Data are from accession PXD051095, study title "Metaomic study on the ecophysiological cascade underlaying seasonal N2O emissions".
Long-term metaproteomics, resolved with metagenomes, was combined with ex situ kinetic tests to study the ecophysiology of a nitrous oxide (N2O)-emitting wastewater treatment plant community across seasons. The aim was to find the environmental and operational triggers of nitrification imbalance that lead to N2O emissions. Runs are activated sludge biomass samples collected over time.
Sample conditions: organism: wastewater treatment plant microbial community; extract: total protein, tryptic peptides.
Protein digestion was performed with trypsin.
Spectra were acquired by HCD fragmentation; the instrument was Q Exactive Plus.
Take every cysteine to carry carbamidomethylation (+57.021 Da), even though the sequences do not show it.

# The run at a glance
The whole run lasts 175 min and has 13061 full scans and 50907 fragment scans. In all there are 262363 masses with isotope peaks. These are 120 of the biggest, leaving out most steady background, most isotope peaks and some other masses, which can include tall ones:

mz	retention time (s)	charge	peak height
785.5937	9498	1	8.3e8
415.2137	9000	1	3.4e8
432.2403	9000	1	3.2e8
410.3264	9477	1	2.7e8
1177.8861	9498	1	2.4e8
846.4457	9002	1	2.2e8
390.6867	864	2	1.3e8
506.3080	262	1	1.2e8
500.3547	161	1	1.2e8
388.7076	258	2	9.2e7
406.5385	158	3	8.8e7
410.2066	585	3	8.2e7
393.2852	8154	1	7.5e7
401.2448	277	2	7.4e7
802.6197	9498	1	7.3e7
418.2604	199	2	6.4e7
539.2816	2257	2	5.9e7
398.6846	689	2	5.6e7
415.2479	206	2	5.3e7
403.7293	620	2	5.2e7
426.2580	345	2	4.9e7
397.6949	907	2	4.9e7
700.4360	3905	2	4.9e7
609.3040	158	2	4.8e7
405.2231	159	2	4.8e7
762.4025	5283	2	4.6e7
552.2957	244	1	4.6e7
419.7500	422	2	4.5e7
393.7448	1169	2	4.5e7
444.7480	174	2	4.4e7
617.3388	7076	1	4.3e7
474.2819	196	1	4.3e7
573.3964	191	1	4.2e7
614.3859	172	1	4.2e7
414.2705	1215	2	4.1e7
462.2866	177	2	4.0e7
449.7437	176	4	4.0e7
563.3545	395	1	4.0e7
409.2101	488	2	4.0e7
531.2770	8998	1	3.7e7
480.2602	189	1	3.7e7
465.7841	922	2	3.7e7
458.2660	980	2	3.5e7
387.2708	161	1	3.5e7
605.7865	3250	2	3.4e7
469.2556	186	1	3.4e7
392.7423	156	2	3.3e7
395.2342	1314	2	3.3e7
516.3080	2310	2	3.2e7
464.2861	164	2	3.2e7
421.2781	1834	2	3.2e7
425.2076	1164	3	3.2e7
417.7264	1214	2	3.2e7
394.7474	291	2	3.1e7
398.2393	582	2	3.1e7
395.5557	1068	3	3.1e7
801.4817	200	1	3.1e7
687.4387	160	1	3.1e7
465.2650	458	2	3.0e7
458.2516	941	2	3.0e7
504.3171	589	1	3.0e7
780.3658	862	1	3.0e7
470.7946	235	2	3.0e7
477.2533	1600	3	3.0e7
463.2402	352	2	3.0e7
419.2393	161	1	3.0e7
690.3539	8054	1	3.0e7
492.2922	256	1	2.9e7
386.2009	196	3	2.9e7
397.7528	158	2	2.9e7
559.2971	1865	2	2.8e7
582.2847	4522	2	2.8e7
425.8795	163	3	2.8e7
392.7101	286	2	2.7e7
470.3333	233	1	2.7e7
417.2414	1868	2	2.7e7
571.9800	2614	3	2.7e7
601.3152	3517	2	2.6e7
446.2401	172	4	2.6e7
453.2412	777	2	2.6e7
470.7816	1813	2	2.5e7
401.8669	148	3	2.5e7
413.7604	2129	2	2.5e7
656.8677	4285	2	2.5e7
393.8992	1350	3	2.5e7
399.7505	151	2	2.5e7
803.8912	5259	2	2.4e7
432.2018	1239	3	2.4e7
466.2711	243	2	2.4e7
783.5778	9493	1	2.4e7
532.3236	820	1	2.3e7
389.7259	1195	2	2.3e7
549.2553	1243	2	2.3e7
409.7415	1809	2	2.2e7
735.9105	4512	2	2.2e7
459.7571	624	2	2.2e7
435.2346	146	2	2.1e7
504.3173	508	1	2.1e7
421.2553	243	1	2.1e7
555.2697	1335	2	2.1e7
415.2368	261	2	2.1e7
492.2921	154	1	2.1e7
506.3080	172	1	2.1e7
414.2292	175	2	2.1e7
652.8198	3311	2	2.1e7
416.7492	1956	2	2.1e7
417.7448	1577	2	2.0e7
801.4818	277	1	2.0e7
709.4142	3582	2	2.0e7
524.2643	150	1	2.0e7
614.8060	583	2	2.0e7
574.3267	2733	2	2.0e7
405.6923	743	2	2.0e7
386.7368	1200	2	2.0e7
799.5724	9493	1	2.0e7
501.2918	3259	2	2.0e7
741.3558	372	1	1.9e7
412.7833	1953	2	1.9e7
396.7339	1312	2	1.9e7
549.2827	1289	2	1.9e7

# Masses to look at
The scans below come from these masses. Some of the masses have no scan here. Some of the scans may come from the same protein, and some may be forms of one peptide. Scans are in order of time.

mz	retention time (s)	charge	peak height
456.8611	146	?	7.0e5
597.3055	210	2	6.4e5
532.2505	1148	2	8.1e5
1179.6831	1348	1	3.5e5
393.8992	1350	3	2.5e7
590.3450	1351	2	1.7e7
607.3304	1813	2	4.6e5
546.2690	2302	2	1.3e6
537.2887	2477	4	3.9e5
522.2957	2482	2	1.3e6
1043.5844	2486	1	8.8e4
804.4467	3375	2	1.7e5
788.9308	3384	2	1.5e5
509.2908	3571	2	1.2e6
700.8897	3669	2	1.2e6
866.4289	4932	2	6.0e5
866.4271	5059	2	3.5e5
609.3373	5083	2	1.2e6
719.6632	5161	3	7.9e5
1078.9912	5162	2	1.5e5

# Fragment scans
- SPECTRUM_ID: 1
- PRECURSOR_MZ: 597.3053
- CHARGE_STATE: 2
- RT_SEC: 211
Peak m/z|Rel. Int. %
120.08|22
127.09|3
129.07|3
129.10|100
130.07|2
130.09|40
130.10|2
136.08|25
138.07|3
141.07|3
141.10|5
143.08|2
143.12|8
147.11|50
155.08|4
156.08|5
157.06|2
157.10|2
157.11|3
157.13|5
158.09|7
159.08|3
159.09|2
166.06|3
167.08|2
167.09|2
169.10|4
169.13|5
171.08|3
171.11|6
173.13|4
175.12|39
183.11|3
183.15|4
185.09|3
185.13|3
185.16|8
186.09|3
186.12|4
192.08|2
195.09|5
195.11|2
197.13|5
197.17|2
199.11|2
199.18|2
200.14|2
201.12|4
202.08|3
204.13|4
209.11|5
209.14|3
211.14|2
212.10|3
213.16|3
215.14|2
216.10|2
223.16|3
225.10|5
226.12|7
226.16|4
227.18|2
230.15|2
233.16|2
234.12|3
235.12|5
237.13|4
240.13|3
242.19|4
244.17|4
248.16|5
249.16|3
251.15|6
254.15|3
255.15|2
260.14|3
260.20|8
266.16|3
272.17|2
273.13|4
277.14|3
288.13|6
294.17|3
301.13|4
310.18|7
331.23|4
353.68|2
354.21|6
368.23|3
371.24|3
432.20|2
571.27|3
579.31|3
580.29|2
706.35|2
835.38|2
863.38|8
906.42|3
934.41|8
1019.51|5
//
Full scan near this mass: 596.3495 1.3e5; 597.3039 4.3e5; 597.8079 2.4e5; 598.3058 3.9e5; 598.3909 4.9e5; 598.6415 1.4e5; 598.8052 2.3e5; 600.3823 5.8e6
Putative IDs:
1) HRYNYEALK: 0.60
Source protein: Alanine-glyoxylate aminotransferase (C8R28_101096, A0A2T5IRT9, Nitrosomonas ureae), if the peptide is right
Peak identities: 129.10 = y(1)-H2O, 130.09 = y(1)-NH3, 136.08 = imm. Y, 147.11 = y(1), 242.19 = y(2)-H2O, 260.20 = y(2), 277.14 = b(2)-NH3, 294.17 = b(2), 331.23 = y(3), 432.20 = b(6)²⁺, 571.27 = b(4), 835.38 = a(6), 863.38 = b(6), 906.42 = a(7), 934.41 = b(7)

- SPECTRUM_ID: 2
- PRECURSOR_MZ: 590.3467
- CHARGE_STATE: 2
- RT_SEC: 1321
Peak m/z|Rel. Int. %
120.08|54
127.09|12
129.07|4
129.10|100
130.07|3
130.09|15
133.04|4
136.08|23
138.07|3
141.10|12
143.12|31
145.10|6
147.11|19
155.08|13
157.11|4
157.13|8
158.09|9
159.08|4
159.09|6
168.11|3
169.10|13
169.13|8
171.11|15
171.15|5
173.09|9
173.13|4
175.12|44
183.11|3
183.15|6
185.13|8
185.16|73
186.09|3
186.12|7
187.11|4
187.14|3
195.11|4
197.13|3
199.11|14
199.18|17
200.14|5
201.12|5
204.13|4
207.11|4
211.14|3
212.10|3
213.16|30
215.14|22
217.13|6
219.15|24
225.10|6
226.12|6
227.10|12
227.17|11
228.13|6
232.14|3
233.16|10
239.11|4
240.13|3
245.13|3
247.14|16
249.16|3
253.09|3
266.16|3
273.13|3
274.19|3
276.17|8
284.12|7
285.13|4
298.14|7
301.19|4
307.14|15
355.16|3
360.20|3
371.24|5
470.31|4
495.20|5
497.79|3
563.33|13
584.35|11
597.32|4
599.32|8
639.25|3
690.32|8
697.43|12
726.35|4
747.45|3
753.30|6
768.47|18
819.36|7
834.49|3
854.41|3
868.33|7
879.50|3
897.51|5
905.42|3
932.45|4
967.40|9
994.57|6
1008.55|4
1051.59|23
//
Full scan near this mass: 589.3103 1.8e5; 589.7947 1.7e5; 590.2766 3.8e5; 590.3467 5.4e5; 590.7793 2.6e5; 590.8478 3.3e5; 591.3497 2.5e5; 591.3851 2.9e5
Putative IDs:
1) KGPEALNVRPV: 0.90
Source protein: Cold-shock protein (cspC, R4YZ43, Candidatus Neomicrothrix)
Peak identities: 168.11 = b(2)-H2O, 169.10 = b(2)-NH3, 186.12 = b(2), 197.13 = y(2)-H2O, 215.14 = y(2), 371.24 = y(3), 470.31 = y(4), 497.79 = y(9)²⁺, 584.35 = y(5), 697.43 = y(6), 768.47 = y(7), 879.50 = y(8)-H2O, 897.51 = y(8), 994.57 = y(9), 1051.59 = y(10)

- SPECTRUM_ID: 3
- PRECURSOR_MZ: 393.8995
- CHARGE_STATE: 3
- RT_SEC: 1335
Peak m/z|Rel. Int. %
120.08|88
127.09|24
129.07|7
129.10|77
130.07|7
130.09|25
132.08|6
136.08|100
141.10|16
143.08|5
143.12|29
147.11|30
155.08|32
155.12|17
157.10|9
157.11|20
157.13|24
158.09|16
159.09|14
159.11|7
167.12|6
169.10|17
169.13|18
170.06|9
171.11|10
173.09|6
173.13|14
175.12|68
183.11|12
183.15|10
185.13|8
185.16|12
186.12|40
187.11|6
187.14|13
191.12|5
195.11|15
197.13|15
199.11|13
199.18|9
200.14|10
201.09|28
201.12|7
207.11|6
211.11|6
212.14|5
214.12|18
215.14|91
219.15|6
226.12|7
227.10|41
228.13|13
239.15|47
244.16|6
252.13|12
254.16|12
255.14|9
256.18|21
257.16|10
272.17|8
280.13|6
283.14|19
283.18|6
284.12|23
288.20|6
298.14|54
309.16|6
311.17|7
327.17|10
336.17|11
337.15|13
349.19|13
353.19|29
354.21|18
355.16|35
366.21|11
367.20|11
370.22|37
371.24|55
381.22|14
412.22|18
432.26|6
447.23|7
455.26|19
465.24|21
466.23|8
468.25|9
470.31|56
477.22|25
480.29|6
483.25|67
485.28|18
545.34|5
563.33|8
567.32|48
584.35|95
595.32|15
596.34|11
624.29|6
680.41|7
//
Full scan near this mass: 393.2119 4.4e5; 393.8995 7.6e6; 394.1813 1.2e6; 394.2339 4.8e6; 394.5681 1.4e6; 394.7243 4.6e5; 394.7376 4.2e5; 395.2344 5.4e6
The same neutral mass as scan 2, at another charge and at about the same time. Shared peaks include that scan's b(2), y(2), y(3), y(4) and y(5).
Putative IDs:
1) KGPEALNVRPV: 0.99
Source protein: Cold-shock protein (cspC, R4YZ43, Candidatus Neomicrothrix)
Peak identities: 169.10 = b(2)-NH3, 186.12 = b(2), 197.13 = y(2)-H2O, 215.14 = y(2), 280.13 = internal PEA-H2O, 283.18 = b(3), 284.12 = internal GPE, 298.14 = internal PEA, 354.21 = y(3)-NH3, 355.16 = internal GPEA, 370.22 = internal NVR, 371.24 = y(3), 412.22 = b(4), 455.26 = a(5), 465.24 = b(5)-H2O, 466.23 = b(5)-NH3, 470.31 = y(4), 483.25 = b(5), 567.32 = y(5)-NH3, 584.35 = y(5), 596.34 = b(6), 680.41 = y(6)-NH3

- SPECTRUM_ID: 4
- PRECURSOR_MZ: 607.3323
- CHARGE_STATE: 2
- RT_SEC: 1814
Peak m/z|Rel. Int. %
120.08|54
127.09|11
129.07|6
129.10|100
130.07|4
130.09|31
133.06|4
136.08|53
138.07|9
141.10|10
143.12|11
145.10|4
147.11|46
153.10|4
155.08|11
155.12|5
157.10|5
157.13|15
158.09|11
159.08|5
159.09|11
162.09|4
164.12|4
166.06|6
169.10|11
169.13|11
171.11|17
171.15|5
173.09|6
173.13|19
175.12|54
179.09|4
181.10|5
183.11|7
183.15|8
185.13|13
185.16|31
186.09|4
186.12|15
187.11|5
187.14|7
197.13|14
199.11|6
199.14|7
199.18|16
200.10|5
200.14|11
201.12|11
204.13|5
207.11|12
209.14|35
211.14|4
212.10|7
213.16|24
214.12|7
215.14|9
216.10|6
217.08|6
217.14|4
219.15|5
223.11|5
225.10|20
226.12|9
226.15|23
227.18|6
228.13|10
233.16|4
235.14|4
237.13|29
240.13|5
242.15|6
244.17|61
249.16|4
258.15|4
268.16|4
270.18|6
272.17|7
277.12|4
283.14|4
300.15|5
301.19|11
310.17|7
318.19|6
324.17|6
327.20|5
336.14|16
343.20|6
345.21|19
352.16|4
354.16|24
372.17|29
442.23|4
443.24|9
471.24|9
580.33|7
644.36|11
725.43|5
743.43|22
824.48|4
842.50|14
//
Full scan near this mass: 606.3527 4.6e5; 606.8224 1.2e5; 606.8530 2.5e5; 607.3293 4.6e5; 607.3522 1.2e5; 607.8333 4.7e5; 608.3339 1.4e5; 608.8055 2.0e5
Putative IDs:
1) FSHVVALDTPK: 0.75
Peak identities: 120.08 = imm. F, 129.10 = y(1)-H2O, 130.09 = y(1)-NH3, 147.11 = y(1), 207.11 = a(2), 226.15 = y(2)-H2O, 244.17 = y(2), 270.18 = internal VVA, 300.15 = internal ALD, 324.17 = internal SHV, 327.20 = y(3)-H2O, 345.21 = y(3), 354.16 = b(3)-H2O, 372.17 = b(3), 442.23 = y(4)-H2O, 443.24 = a(4), 471.24 = b(4), 644.36 = y(6), 725.43 = y(7)-H2O, 743.43 = y(7), 824.48 = y(8)-H2O, 842.50 = y(8)

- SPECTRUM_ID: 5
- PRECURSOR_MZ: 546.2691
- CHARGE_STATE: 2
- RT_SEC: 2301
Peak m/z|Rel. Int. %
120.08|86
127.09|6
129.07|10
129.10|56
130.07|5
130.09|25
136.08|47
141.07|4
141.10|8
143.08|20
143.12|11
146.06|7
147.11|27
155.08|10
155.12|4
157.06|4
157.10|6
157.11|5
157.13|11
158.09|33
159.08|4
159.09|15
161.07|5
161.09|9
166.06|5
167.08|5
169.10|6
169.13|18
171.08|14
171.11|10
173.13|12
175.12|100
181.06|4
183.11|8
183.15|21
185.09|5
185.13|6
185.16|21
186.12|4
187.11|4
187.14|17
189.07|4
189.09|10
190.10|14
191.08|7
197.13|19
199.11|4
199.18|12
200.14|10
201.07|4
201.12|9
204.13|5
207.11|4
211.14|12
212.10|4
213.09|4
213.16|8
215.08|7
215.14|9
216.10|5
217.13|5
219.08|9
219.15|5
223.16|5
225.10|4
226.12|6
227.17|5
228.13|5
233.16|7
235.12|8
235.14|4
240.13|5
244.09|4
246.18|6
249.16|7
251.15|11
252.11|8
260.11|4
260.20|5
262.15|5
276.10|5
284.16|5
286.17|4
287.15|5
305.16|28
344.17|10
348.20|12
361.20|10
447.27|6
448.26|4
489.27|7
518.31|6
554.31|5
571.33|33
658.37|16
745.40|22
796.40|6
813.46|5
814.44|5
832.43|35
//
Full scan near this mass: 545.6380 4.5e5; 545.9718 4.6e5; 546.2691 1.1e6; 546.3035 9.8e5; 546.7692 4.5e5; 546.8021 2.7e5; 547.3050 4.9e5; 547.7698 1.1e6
Putative IDs:
1) AGMSSSPIWR: 0.95
Source protein: Large ribosomal subunit protein uL4 (rplD, A0A5S4EL52, Candidatus Accumulibacter)
Peak identities: 129.07 = b(2), 157.11 = y(1)-H2O, 158.09 = y(1)-NH3, 159.09 = imm. W, 175.12 = y(1), 260.11 = b(3), 276.10 = internal GMS, 344.17 = y(2)-NH3, 361.20 = y(2), 554.31 = y(4)-NH3, 571.33 = y(4), 658.37 = y(5), 745.40 = y(6), 832.43 = y(7)

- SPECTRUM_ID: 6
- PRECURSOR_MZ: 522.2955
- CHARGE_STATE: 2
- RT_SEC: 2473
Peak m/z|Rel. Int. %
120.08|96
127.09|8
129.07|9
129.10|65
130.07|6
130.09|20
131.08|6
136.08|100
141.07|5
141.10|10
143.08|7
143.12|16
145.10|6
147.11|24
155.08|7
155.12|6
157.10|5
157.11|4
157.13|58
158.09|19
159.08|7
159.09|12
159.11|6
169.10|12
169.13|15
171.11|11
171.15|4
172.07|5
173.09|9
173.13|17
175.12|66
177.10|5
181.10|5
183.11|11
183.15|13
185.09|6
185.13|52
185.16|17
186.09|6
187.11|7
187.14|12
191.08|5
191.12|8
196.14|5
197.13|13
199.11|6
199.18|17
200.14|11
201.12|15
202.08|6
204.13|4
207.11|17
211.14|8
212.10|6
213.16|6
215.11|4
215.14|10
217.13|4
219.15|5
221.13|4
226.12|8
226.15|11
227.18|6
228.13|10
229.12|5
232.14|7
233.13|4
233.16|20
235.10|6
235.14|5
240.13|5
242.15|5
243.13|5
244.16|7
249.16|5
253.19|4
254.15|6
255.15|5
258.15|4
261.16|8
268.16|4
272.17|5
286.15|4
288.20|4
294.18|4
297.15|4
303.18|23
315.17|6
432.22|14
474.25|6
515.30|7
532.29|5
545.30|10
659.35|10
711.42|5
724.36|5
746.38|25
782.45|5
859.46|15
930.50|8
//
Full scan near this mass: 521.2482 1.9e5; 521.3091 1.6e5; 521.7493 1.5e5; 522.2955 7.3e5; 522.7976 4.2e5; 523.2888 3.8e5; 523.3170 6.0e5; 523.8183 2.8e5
Putative IDs:
1) IALSNLEAGR: 0.99
Source protein: 3-sulfinopropanoyl-CoA desulfinase (ACCUM_1562, A0A5S4EIW1, Candidatus Accumulibacter)
Peak identities: 157.11 = y(1)-H2O, 157.13 = a(2), 158.09 = y(1)-NH3, 175.12 = y(1), 185.13 = b(2), 215.11 = y(2)-NH3, 232.14 = y(2), 286.15 = y(3)-NH3, 297.15 = internal LSN-H2O, 303.18 = y(3), 315.17 = internal LSN, 432.22 = y(4), 545.30 = y(5), 659.35 = y(6), 746.38 = y(7), 859.46 = y(8), 930.50 = y(9)

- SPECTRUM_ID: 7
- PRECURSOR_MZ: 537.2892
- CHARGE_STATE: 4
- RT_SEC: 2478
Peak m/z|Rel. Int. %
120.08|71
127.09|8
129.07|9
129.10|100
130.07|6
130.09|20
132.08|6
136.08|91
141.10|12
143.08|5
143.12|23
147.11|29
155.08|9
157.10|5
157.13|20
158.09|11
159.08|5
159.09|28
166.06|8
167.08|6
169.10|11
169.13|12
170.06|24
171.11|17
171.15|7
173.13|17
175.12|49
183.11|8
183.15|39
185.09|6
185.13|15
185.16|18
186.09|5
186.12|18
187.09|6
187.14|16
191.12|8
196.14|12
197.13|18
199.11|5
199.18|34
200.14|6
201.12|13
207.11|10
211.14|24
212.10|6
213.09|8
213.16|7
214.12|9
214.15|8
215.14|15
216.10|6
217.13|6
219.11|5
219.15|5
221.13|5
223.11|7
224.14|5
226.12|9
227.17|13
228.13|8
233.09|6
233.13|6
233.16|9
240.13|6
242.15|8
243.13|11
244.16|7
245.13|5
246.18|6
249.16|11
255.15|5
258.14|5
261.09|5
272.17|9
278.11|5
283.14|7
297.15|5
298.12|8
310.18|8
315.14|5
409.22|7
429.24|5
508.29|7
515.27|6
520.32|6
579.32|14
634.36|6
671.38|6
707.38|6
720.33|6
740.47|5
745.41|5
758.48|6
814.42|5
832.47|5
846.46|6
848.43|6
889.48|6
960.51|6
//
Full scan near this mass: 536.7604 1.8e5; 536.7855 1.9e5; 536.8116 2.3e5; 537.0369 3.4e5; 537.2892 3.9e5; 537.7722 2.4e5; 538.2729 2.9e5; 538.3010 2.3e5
Putative IDs:
1) ERETFGKPIIEHQAVSFR isolated at M+2: 0.85
Source protein: 3-sulfinopropanoyl-CoA desulfinase (ACCUM_1562, A0A5S4EIW1, Candidatus Accumulibacter)
Peak identities: 120.08 = imm. F, 158.09 = y(1)-NH3, 175.12 = y(1), 409.22 = y(3), 508.29 = y(4), 579.32 = y(5), 707.38 = y(6), 720.33 = b(6), 848.43 = b(7)

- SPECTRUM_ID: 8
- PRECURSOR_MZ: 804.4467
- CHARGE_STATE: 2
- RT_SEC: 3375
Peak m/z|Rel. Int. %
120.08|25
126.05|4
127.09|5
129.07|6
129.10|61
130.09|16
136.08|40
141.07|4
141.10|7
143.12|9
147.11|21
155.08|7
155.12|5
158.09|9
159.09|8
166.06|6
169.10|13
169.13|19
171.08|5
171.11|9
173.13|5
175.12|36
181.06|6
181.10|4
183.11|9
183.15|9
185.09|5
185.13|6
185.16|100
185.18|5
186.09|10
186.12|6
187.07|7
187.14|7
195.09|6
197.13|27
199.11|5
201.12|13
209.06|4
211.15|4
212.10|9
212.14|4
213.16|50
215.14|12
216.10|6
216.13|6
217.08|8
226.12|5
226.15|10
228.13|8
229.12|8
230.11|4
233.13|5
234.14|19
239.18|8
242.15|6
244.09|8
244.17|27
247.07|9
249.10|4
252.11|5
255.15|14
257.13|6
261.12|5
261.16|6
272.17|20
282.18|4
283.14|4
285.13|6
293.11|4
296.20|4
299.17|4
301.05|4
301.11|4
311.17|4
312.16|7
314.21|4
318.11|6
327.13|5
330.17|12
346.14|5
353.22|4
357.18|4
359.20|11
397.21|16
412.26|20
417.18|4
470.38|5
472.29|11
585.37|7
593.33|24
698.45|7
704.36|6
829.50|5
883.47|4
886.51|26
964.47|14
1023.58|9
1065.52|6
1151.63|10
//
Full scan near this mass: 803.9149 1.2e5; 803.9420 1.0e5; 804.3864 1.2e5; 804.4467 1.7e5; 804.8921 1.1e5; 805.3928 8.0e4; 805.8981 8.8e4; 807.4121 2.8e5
Putative IDs:
1) VLGGEGAHGMLILSPR isolated at M+1: 0.99
Source protein: a variant or close relative of phosphoserine transaminase (ACCUM_1143, A0A5S4FCJ7, Candidatus Accumulibacter)
Peak identities: 158.09 = y(1)-NH3, 175.12 = y(1), 185.16 = a(2), 213.16 = b(2), 228.13 = internal LGG, 244.09 = internal GGE, 255.15 = y(2)-NH3, 272.17 = y(2), 296.20 = internal ILS-H2O, 301.11 = internal GGEG, 314.21 = internal ILS, 357.18 = internal LGGE, 359.20 = y(3), 472.29 = y(4), 585.37 = y(5), 698.45 = y(6), 829.50 = y(7), 886.51 = y(8), 1023.58 = y(9), 1151.63 = y(11)

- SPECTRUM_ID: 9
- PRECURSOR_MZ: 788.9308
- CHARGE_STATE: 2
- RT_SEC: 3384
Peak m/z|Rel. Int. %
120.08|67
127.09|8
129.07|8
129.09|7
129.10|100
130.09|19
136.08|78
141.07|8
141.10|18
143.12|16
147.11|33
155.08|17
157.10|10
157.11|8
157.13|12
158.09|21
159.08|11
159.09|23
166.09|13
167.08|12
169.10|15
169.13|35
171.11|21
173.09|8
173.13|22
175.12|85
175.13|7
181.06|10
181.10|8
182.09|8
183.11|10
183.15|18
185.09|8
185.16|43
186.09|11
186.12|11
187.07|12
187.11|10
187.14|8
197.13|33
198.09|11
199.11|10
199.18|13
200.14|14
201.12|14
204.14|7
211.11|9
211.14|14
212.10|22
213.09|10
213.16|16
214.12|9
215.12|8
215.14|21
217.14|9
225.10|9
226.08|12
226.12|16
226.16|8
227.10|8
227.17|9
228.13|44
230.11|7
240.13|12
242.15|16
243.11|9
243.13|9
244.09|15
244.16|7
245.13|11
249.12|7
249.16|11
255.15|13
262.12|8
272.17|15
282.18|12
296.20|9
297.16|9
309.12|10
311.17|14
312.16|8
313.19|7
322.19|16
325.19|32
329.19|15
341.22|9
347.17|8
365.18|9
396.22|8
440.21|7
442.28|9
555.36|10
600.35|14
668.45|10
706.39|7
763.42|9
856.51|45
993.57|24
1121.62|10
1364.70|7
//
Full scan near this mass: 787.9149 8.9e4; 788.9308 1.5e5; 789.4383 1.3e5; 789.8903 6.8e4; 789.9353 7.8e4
Putative IDs:
1) VLGGEGAHGMLILGPR: 0.99
Source protein: phosphoserine transaminase (ACCUM_1143, A0A5S4FCJ7, Candidatus Accumulibacter)
Peak identities: 157.11 = y(1)-H2O, 158.09 = y(1)-NH3, 175.12 = y(1), 185.16 = a(2), 213.16 = b(2), 226.08 = internal GGE-H2O, 228.13 = internal LGG, 244.09 = internal GGE, 255.15 = y(2)-NH3, 272.17 = y(2), 312.16 = y(3)-NH3, 329.19 = y(3), 442.28 = y(4), 555.36 = y(5), 668.45 = y(6), 856.51 = y(8), 993.57 = y(9), 1121.62 = y(11), 1364.70 = y(14)

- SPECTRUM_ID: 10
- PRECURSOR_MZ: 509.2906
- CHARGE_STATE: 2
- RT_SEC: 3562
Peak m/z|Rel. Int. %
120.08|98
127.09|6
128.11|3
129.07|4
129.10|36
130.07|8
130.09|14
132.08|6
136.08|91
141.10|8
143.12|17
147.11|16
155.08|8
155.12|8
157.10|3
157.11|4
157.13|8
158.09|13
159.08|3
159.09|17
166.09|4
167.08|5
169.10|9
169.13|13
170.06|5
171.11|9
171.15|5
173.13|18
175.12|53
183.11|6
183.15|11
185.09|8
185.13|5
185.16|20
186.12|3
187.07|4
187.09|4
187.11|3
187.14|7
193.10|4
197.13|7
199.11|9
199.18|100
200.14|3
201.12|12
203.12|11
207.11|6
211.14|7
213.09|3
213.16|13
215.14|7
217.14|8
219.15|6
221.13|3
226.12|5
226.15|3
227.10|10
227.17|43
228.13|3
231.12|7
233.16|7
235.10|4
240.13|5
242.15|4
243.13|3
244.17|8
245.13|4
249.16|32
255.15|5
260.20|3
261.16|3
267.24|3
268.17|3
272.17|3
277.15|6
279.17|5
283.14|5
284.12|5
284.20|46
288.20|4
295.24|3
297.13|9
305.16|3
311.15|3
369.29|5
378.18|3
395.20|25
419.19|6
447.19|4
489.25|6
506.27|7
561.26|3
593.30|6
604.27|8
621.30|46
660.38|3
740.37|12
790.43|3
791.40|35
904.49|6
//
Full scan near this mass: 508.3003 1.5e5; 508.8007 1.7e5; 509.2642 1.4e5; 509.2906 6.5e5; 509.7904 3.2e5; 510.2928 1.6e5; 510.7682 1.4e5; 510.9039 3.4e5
Putative IDs:
1) ILGLPEGYR: 0.95
Source protein: phosphoserine transaminase (ACCUM_1143, A0A5S4FCJ7, Candidatus Accumulibacter)
Peak identities: 136.08 = imm. Y, 157.11 = y(1)-H2O, 158.09 = y(1)-NH3, 175.12 = y(1), 199.18 = a(2), 227.17 = b(2), 268.17 = internal GLP, 284.12 = internal PEG, 284.20 = b(3), 311.15 = y(5)²⁺, 378.18 = y(3)-NH3, 395.20 = y(3), 447.19 = internal PEGY, 604.27 = y(5)-NH3, 621.30 = y(5), 791.40 = y(7), 904.49 = y(8)

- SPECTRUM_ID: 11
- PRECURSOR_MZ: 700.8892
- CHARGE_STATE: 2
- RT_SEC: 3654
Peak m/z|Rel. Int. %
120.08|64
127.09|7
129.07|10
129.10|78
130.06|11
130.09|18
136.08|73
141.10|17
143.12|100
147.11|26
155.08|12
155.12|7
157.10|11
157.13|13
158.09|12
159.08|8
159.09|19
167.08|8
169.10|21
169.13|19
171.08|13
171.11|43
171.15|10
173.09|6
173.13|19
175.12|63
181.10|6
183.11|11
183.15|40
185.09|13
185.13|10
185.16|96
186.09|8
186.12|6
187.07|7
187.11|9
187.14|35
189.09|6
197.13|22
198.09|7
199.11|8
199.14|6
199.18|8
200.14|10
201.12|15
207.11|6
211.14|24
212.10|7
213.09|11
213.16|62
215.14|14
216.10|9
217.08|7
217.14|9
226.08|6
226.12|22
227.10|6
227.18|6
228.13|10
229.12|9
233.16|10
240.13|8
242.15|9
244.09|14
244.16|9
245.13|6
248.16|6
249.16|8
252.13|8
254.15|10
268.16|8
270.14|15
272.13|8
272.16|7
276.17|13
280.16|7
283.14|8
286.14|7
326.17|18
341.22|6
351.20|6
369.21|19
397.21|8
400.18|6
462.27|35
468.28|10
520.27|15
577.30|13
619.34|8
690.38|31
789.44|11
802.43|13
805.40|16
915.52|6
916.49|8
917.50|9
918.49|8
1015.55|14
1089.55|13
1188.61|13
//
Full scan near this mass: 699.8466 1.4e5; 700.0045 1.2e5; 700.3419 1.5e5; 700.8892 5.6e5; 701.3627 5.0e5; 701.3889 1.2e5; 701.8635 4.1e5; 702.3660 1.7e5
Putative IDs:
1) IVVGDQVLDTSVR: 0.99
Source protein: ATP synthase subunit delta (atpH, A0A5S4ENT6, Candidatus Accumulibacter)
Peak identities: 158.09 = y(1)-NH3, 175.12 = y(1), 185.16 = a(2), 213.16 = b(2), 272.13 = internal VGD, 341.22 = internal QVL, 400.18 = internal VGDQ, 462.27 = y(4), 577.30 = y(5), 690.38 = y(6), 789.44 = y(7), 917.50 = y(8), 1089.55 = y(10), 1188.61 = y(11)

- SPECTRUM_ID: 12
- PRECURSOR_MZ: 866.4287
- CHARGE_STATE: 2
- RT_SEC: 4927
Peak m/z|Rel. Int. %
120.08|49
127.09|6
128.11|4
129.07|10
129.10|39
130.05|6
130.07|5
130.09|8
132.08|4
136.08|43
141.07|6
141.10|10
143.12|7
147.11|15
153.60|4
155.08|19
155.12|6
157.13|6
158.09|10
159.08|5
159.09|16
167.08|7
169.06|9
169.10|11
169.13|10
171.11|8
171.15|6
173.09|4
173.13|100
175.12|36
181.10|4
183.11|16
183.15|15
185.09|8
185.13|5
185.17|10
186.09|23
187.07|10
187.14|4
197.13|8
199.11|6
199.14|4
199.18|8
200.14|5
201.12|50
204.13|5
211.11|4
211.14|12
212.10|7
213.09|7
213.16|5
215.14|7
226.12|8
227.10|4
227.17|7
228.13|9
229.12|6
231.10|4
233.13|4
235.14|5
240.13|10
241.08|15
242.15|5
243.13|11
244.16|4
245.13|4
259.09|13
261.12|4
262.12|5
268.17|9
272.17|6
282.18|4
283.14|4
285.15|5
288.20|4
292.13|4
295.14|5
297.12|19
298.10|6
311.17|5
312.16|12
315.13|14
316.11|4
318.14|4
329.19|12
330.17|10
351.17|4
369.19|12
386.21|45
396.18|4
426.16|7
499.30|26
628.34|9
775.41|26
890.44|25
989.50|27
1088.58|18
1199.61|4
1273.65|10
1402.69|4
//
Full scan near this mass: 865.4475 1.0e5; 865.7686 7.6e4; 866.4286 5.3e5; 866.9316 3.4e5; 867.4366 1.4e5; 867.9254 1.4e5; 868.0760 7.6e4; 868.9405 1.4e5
Putative IDs:
1) SLEEGQVVDFEIGPGR: 0.99
Source protein: Cold-shock protein (cspC, R4YZ43, Candidatus Neomicrothrix)
Peak identities: 120.08 = imm. F, 127.09 = internal GP-CO, 143.12 = internal IG-CO, 155.08 = internal GP, 158.09 = y(1)-NH3, 159.08 = internal EG-CO, 169.06 = internal EG-H2O, 171.11 = internal IG, 171.15 = internal VV-CO, 173.13 = a(2), 175.12 = y(1), 183.11 = b(2)-H2O, 186.09 = internal GQ, 187.07 = internal EG, 199.14 = internal VV, 200.14 = internal QV-CO, 201.12 = b(2), 212.10 = internal GPG, 215.14 = internal LE-CO, 228.13 = internal QV, 231.10 = internal EE-CO, 241.08 = internal EE-H2O, 243.13 = internal LE, 259.09 = internal EE, 268.17 = internal IGP, 285.15 = internal GQV, 297.12 = internal EGQ-H2O, 298.10 = internal EEG-H2O, 315.13 = internal EGQ, 316.11 = internal EEG, 329.19 = y(3), 330.17 = b(3), 369.19 = y(4)-NH3, 386.21 = y(4), 499.30 = y(5), 628.34 = y(6), 775.41 = y(7), 890.44 = y(8), 989.50 = y(9), 1088.58 = y(10), 1199.61 = y(11)-NH3, 1273.65 = y(12), 1402.69 = y(13)

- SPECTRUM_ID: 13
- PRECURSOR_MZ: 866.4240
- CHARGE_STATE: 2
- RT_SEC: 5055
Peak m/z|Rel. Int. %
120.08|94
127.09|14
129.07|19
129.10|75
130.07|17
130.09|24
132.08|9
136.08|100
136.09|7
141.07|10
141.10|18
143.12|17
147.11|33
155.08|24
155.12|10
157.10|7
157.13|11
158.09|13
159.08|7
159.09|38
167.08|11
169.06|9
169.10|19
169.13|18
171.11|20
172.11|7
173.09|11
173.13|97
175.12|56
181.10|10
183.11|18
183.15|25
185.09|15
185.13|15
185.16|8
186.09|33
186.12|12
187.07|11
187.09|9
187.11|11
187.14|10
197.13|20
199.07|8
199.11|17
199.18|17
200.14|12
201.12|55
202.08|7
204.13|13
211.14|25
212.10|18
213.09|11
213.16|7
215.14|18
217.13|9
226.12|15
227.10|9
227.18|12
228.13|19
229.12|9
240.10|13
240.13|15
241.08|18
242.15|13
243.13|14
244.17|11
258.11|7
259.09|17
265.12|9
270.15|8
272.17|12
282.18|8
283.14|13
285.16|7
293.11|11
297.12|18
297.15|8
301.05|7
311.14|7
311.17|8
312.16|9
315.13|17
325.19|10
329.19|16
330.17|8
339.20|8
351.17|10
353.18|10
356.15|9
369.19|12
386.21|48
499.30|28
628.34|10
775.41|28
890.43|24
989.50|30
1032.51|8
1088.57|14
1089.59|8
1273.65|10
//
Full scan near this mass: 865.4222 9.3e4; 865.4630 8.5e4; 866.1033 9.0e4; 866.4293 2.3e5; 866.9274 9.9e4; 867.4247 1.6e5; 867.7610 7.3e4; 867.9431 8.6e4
The same precursor as scan 12, but 2 min later. Shared peaks include that scan's y(4), y(5), y(6), y(7), y(8), y(9), y(10) and y(12).
Putative IDs:
1) SLEEGQVVDFEIGPGR: 0.90
Source protein: Cold-shock protein (cspC, R4YZ43, Candidatus Neomicrothrix)
Peak identities: 120.08 = imm. F, 158.09 = y(1)-NH3, 173.13 = a(2), 175.12 = y(1), 183.11 = b(2)-H2O, 201.12 = b(2), 212.10 = internal GPG, 297.12 = internal EGQ-H2O, 312.16 = y(3)-NH3, 315.13 = internal EGQ, 325.19 = internal IGPG, 329.19 = y(3), 330.17 = b(3), 369.19 = y(4)-NH3, 386.21 = y(4), 499.30 = y(5), 628.34 = y(6), 775.41 = y(7), 890.43 = y(8), 989.50 = y(9), 1088.57 = y(10), 1273.65 = y(12)

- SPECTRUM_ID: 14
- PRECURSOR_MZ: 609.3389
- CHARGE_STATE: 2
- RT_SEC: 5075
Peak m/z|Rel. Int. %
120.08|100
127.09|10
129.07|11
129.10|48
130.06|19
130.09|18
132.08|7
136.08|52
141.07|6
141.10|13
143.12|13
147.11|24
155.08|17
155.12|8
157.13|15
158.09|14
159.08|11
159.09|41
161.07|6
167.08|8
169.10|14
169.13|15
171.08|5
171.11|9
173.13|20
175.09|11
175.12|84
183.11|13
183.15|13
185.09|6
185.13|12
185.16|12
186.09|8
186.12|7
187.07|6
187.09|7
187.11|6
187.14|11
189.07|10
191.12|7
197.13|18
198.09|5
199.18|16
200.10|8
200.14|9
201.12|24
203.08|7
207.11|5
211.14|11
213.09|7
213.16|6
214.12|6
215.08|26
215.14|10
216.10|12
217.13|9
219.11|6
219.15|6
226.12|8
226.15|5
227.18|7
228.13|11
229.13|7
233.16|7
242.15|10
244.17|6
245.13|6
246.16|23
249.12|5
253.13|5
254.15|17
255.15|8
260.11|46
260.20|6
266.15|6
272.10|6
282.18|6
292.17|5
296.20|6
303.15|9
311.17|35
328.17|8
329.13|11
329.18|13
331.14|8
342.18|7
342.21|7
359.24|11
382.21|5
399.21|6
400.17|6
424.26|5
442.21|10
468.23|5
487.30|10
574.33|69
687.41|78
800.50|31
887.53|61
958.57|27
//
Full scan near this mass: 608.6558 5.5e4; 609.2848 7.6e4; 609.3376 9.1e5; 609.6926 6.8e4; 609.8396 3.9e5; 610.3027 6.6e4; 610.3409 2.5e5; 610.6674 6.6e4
Putative IDs:
1) AGMASILSQLAR: 0.99
Source protein: Large ribosomal subunit protein uL4 (rplD, A0A5S4EL52, Candidatus Accumulibacter)
Peak identities: 129.07 = b(2), 158.09 = y(1)-NH3, 175.12 = y(1), 229.13 = y(2)-NH3, 246.16 = y(2), 260.11 = b(3), 303.15 = a(4), 311.17 = internal LSQ-H2O, 329.18 = internal LSQ, 331.14 = b(4), 342.21 = y(3)-NH3, 359.24 = y(3), 400.17 = b(5)-H2O, 487.30 = y(4), 574.33 = y(5), 687.41 = y(6), 800.50 = y(7), 887.53 = y(8), 958.57 = y(9)

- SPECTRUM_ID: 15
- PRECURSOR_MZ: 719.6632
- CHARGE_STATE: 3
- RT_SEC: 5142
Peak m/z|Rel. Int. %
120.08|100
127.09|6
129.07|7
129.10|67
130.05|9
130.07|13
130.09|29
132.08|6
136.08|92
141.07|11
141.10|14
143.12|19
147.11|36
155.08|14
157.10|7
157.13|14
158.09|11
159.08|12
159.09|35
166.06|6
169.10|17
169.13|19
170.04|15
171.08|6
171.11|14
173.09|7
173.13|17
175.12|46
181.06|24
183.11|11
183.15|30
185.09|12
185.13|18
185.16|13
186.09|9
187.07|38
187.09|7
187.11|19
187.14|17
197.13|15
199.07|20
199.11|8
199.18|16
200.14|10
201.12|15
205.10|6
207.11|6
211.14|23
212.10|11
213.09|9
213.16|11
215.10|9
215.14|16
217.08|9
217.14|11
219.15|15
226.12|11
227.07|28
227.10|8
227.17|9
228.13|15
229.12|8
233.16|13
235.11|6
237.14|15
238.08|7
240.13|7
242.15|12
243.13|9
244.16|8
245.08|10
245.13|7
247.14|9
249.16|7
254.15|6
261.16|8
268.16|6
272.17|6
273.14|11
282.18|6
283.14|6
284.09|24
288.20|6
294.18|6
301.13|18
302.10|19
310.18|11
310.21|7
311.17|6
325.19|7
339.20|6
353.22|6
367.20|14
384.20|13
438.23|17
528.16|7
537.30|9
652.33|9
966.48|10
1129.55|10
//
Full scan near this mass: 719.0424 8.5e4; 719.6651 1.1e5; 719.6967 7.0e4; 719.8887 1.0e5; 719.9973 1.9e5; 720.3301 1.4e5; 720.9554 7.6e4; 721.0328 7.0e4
Putative IDs:
1) EDGEDVFVHYSNIDVAGYK: 0.99
Source protein: Cold-shock protein (cspC, R4YZ43, Candidatus Neomicrothrix)
Peak identities: 120.08 = imm. F, 129.10 = y(1)-H2O, 130.09 = y(1)-NH3, 136.08 = imm. Y, 147.11 = y(1), 217.08 = a(2), 227.07 = b(2)-H2O, 228.13 = internal VAG, 245.08 = b(2), 284.09 = b(3)-H2O, 302.10 = b(3), 310.18 = y(2), 367.20 = y(3), 384.20 = internal FVH, 438.23 = y(4), 528.16 = b(5)-H2O, 537.30 = y(5), 652.33 = y(6), 966.48 = y(9), 1129.55 = y(10)

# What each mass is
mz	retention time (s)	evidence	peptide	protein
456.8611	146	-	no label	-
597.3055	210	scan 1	HRYNYEALK (uncertain)	Alanine-glyoxylate aminotransferase (A0A2T5IRT9), if the peptide is right
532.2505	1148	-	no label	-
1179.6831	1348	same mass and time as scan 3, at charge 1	KGPEALNVRPV	cspC
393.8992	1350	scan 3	KGPEALNVRPV	cspC
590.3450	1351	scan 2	KGPEALNVRPV	cspC
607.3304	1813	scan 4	FSHVVALDTPK (uncertain)	-
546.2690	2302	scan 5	AGMSSSPIWR	rplD
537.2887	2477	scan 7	ERETFGKPIIEHQAVSFR isolated at M+2	3-sulfinopropanoyl-CoA desulfinase (A0A5S4EIW1)
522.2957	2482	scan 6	IALSNLEAGR	3-sulfinopropanoyl-CoA desulfinase (A0A5S4EIW1)
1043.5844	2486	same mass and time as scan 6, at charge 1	IALSNLEAGR	3-sulfinopropanoyl-CoA desulfinase (A0A5S4EIW1)
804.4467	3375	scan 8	VLGGEGAHGMLILSPR isolated at M+1	a variant or close relative of phosphoserine transaminase (A0A5S4FCJ7)
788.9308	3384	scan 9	VLGGEGAHGMLILGPR	phosphoserine transaminase (A0A5S4FCJ7)
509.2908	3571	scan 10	ILGLPEGYR	phosphoserine transaminase (A0A5S4FCJ7)
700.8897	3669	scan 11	IVVGDQVLDTSVR	atpH
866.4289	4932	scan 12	SLEEGQVVDFEIGPGR	cspC
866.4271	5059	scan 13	SLEEGQVVDFEIGPGR	cspC
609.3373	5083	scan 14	AGMASILSQLAR	rplD
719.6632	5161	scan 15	EDGEDVFVHYSNIDVAGYK	cspC
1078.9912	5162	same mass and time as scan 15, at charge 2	EDGEDVFVHYSNIDVAGYK	cspC

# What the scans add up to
- Scans 2, 3, 12, 13 and 15: 3 peptides of Cold-shock protein (cspC, R4YZ43, Candidatus Neomicrothrix). These scans cover residues 21-66 of its 66 residues.
- Scans 5 and 14: 2 peptides of Large ribosomal subunit protein uL4 (rplD, A0A5S4EL52, Candidatus Accumulibacter). These scans cover residues 74-83 and 108-119 of its 206 residues.
- Scans 6 and 7: 2 peptides of 3-sulfinopropanoyl-CoA desulfinase (ACCUM_1562, A0A5S4EIW1, Candidatus Accumulibacter). These scans cover residues 232-241 and 265-282 of its 378 residues.
- Scans 8, 9 and 10: 3 peptides of phosphoserine transaminase (ACCUM_1143, A0A5S4FCJ7, Candidatus Accumulibacter) or of its close relatives.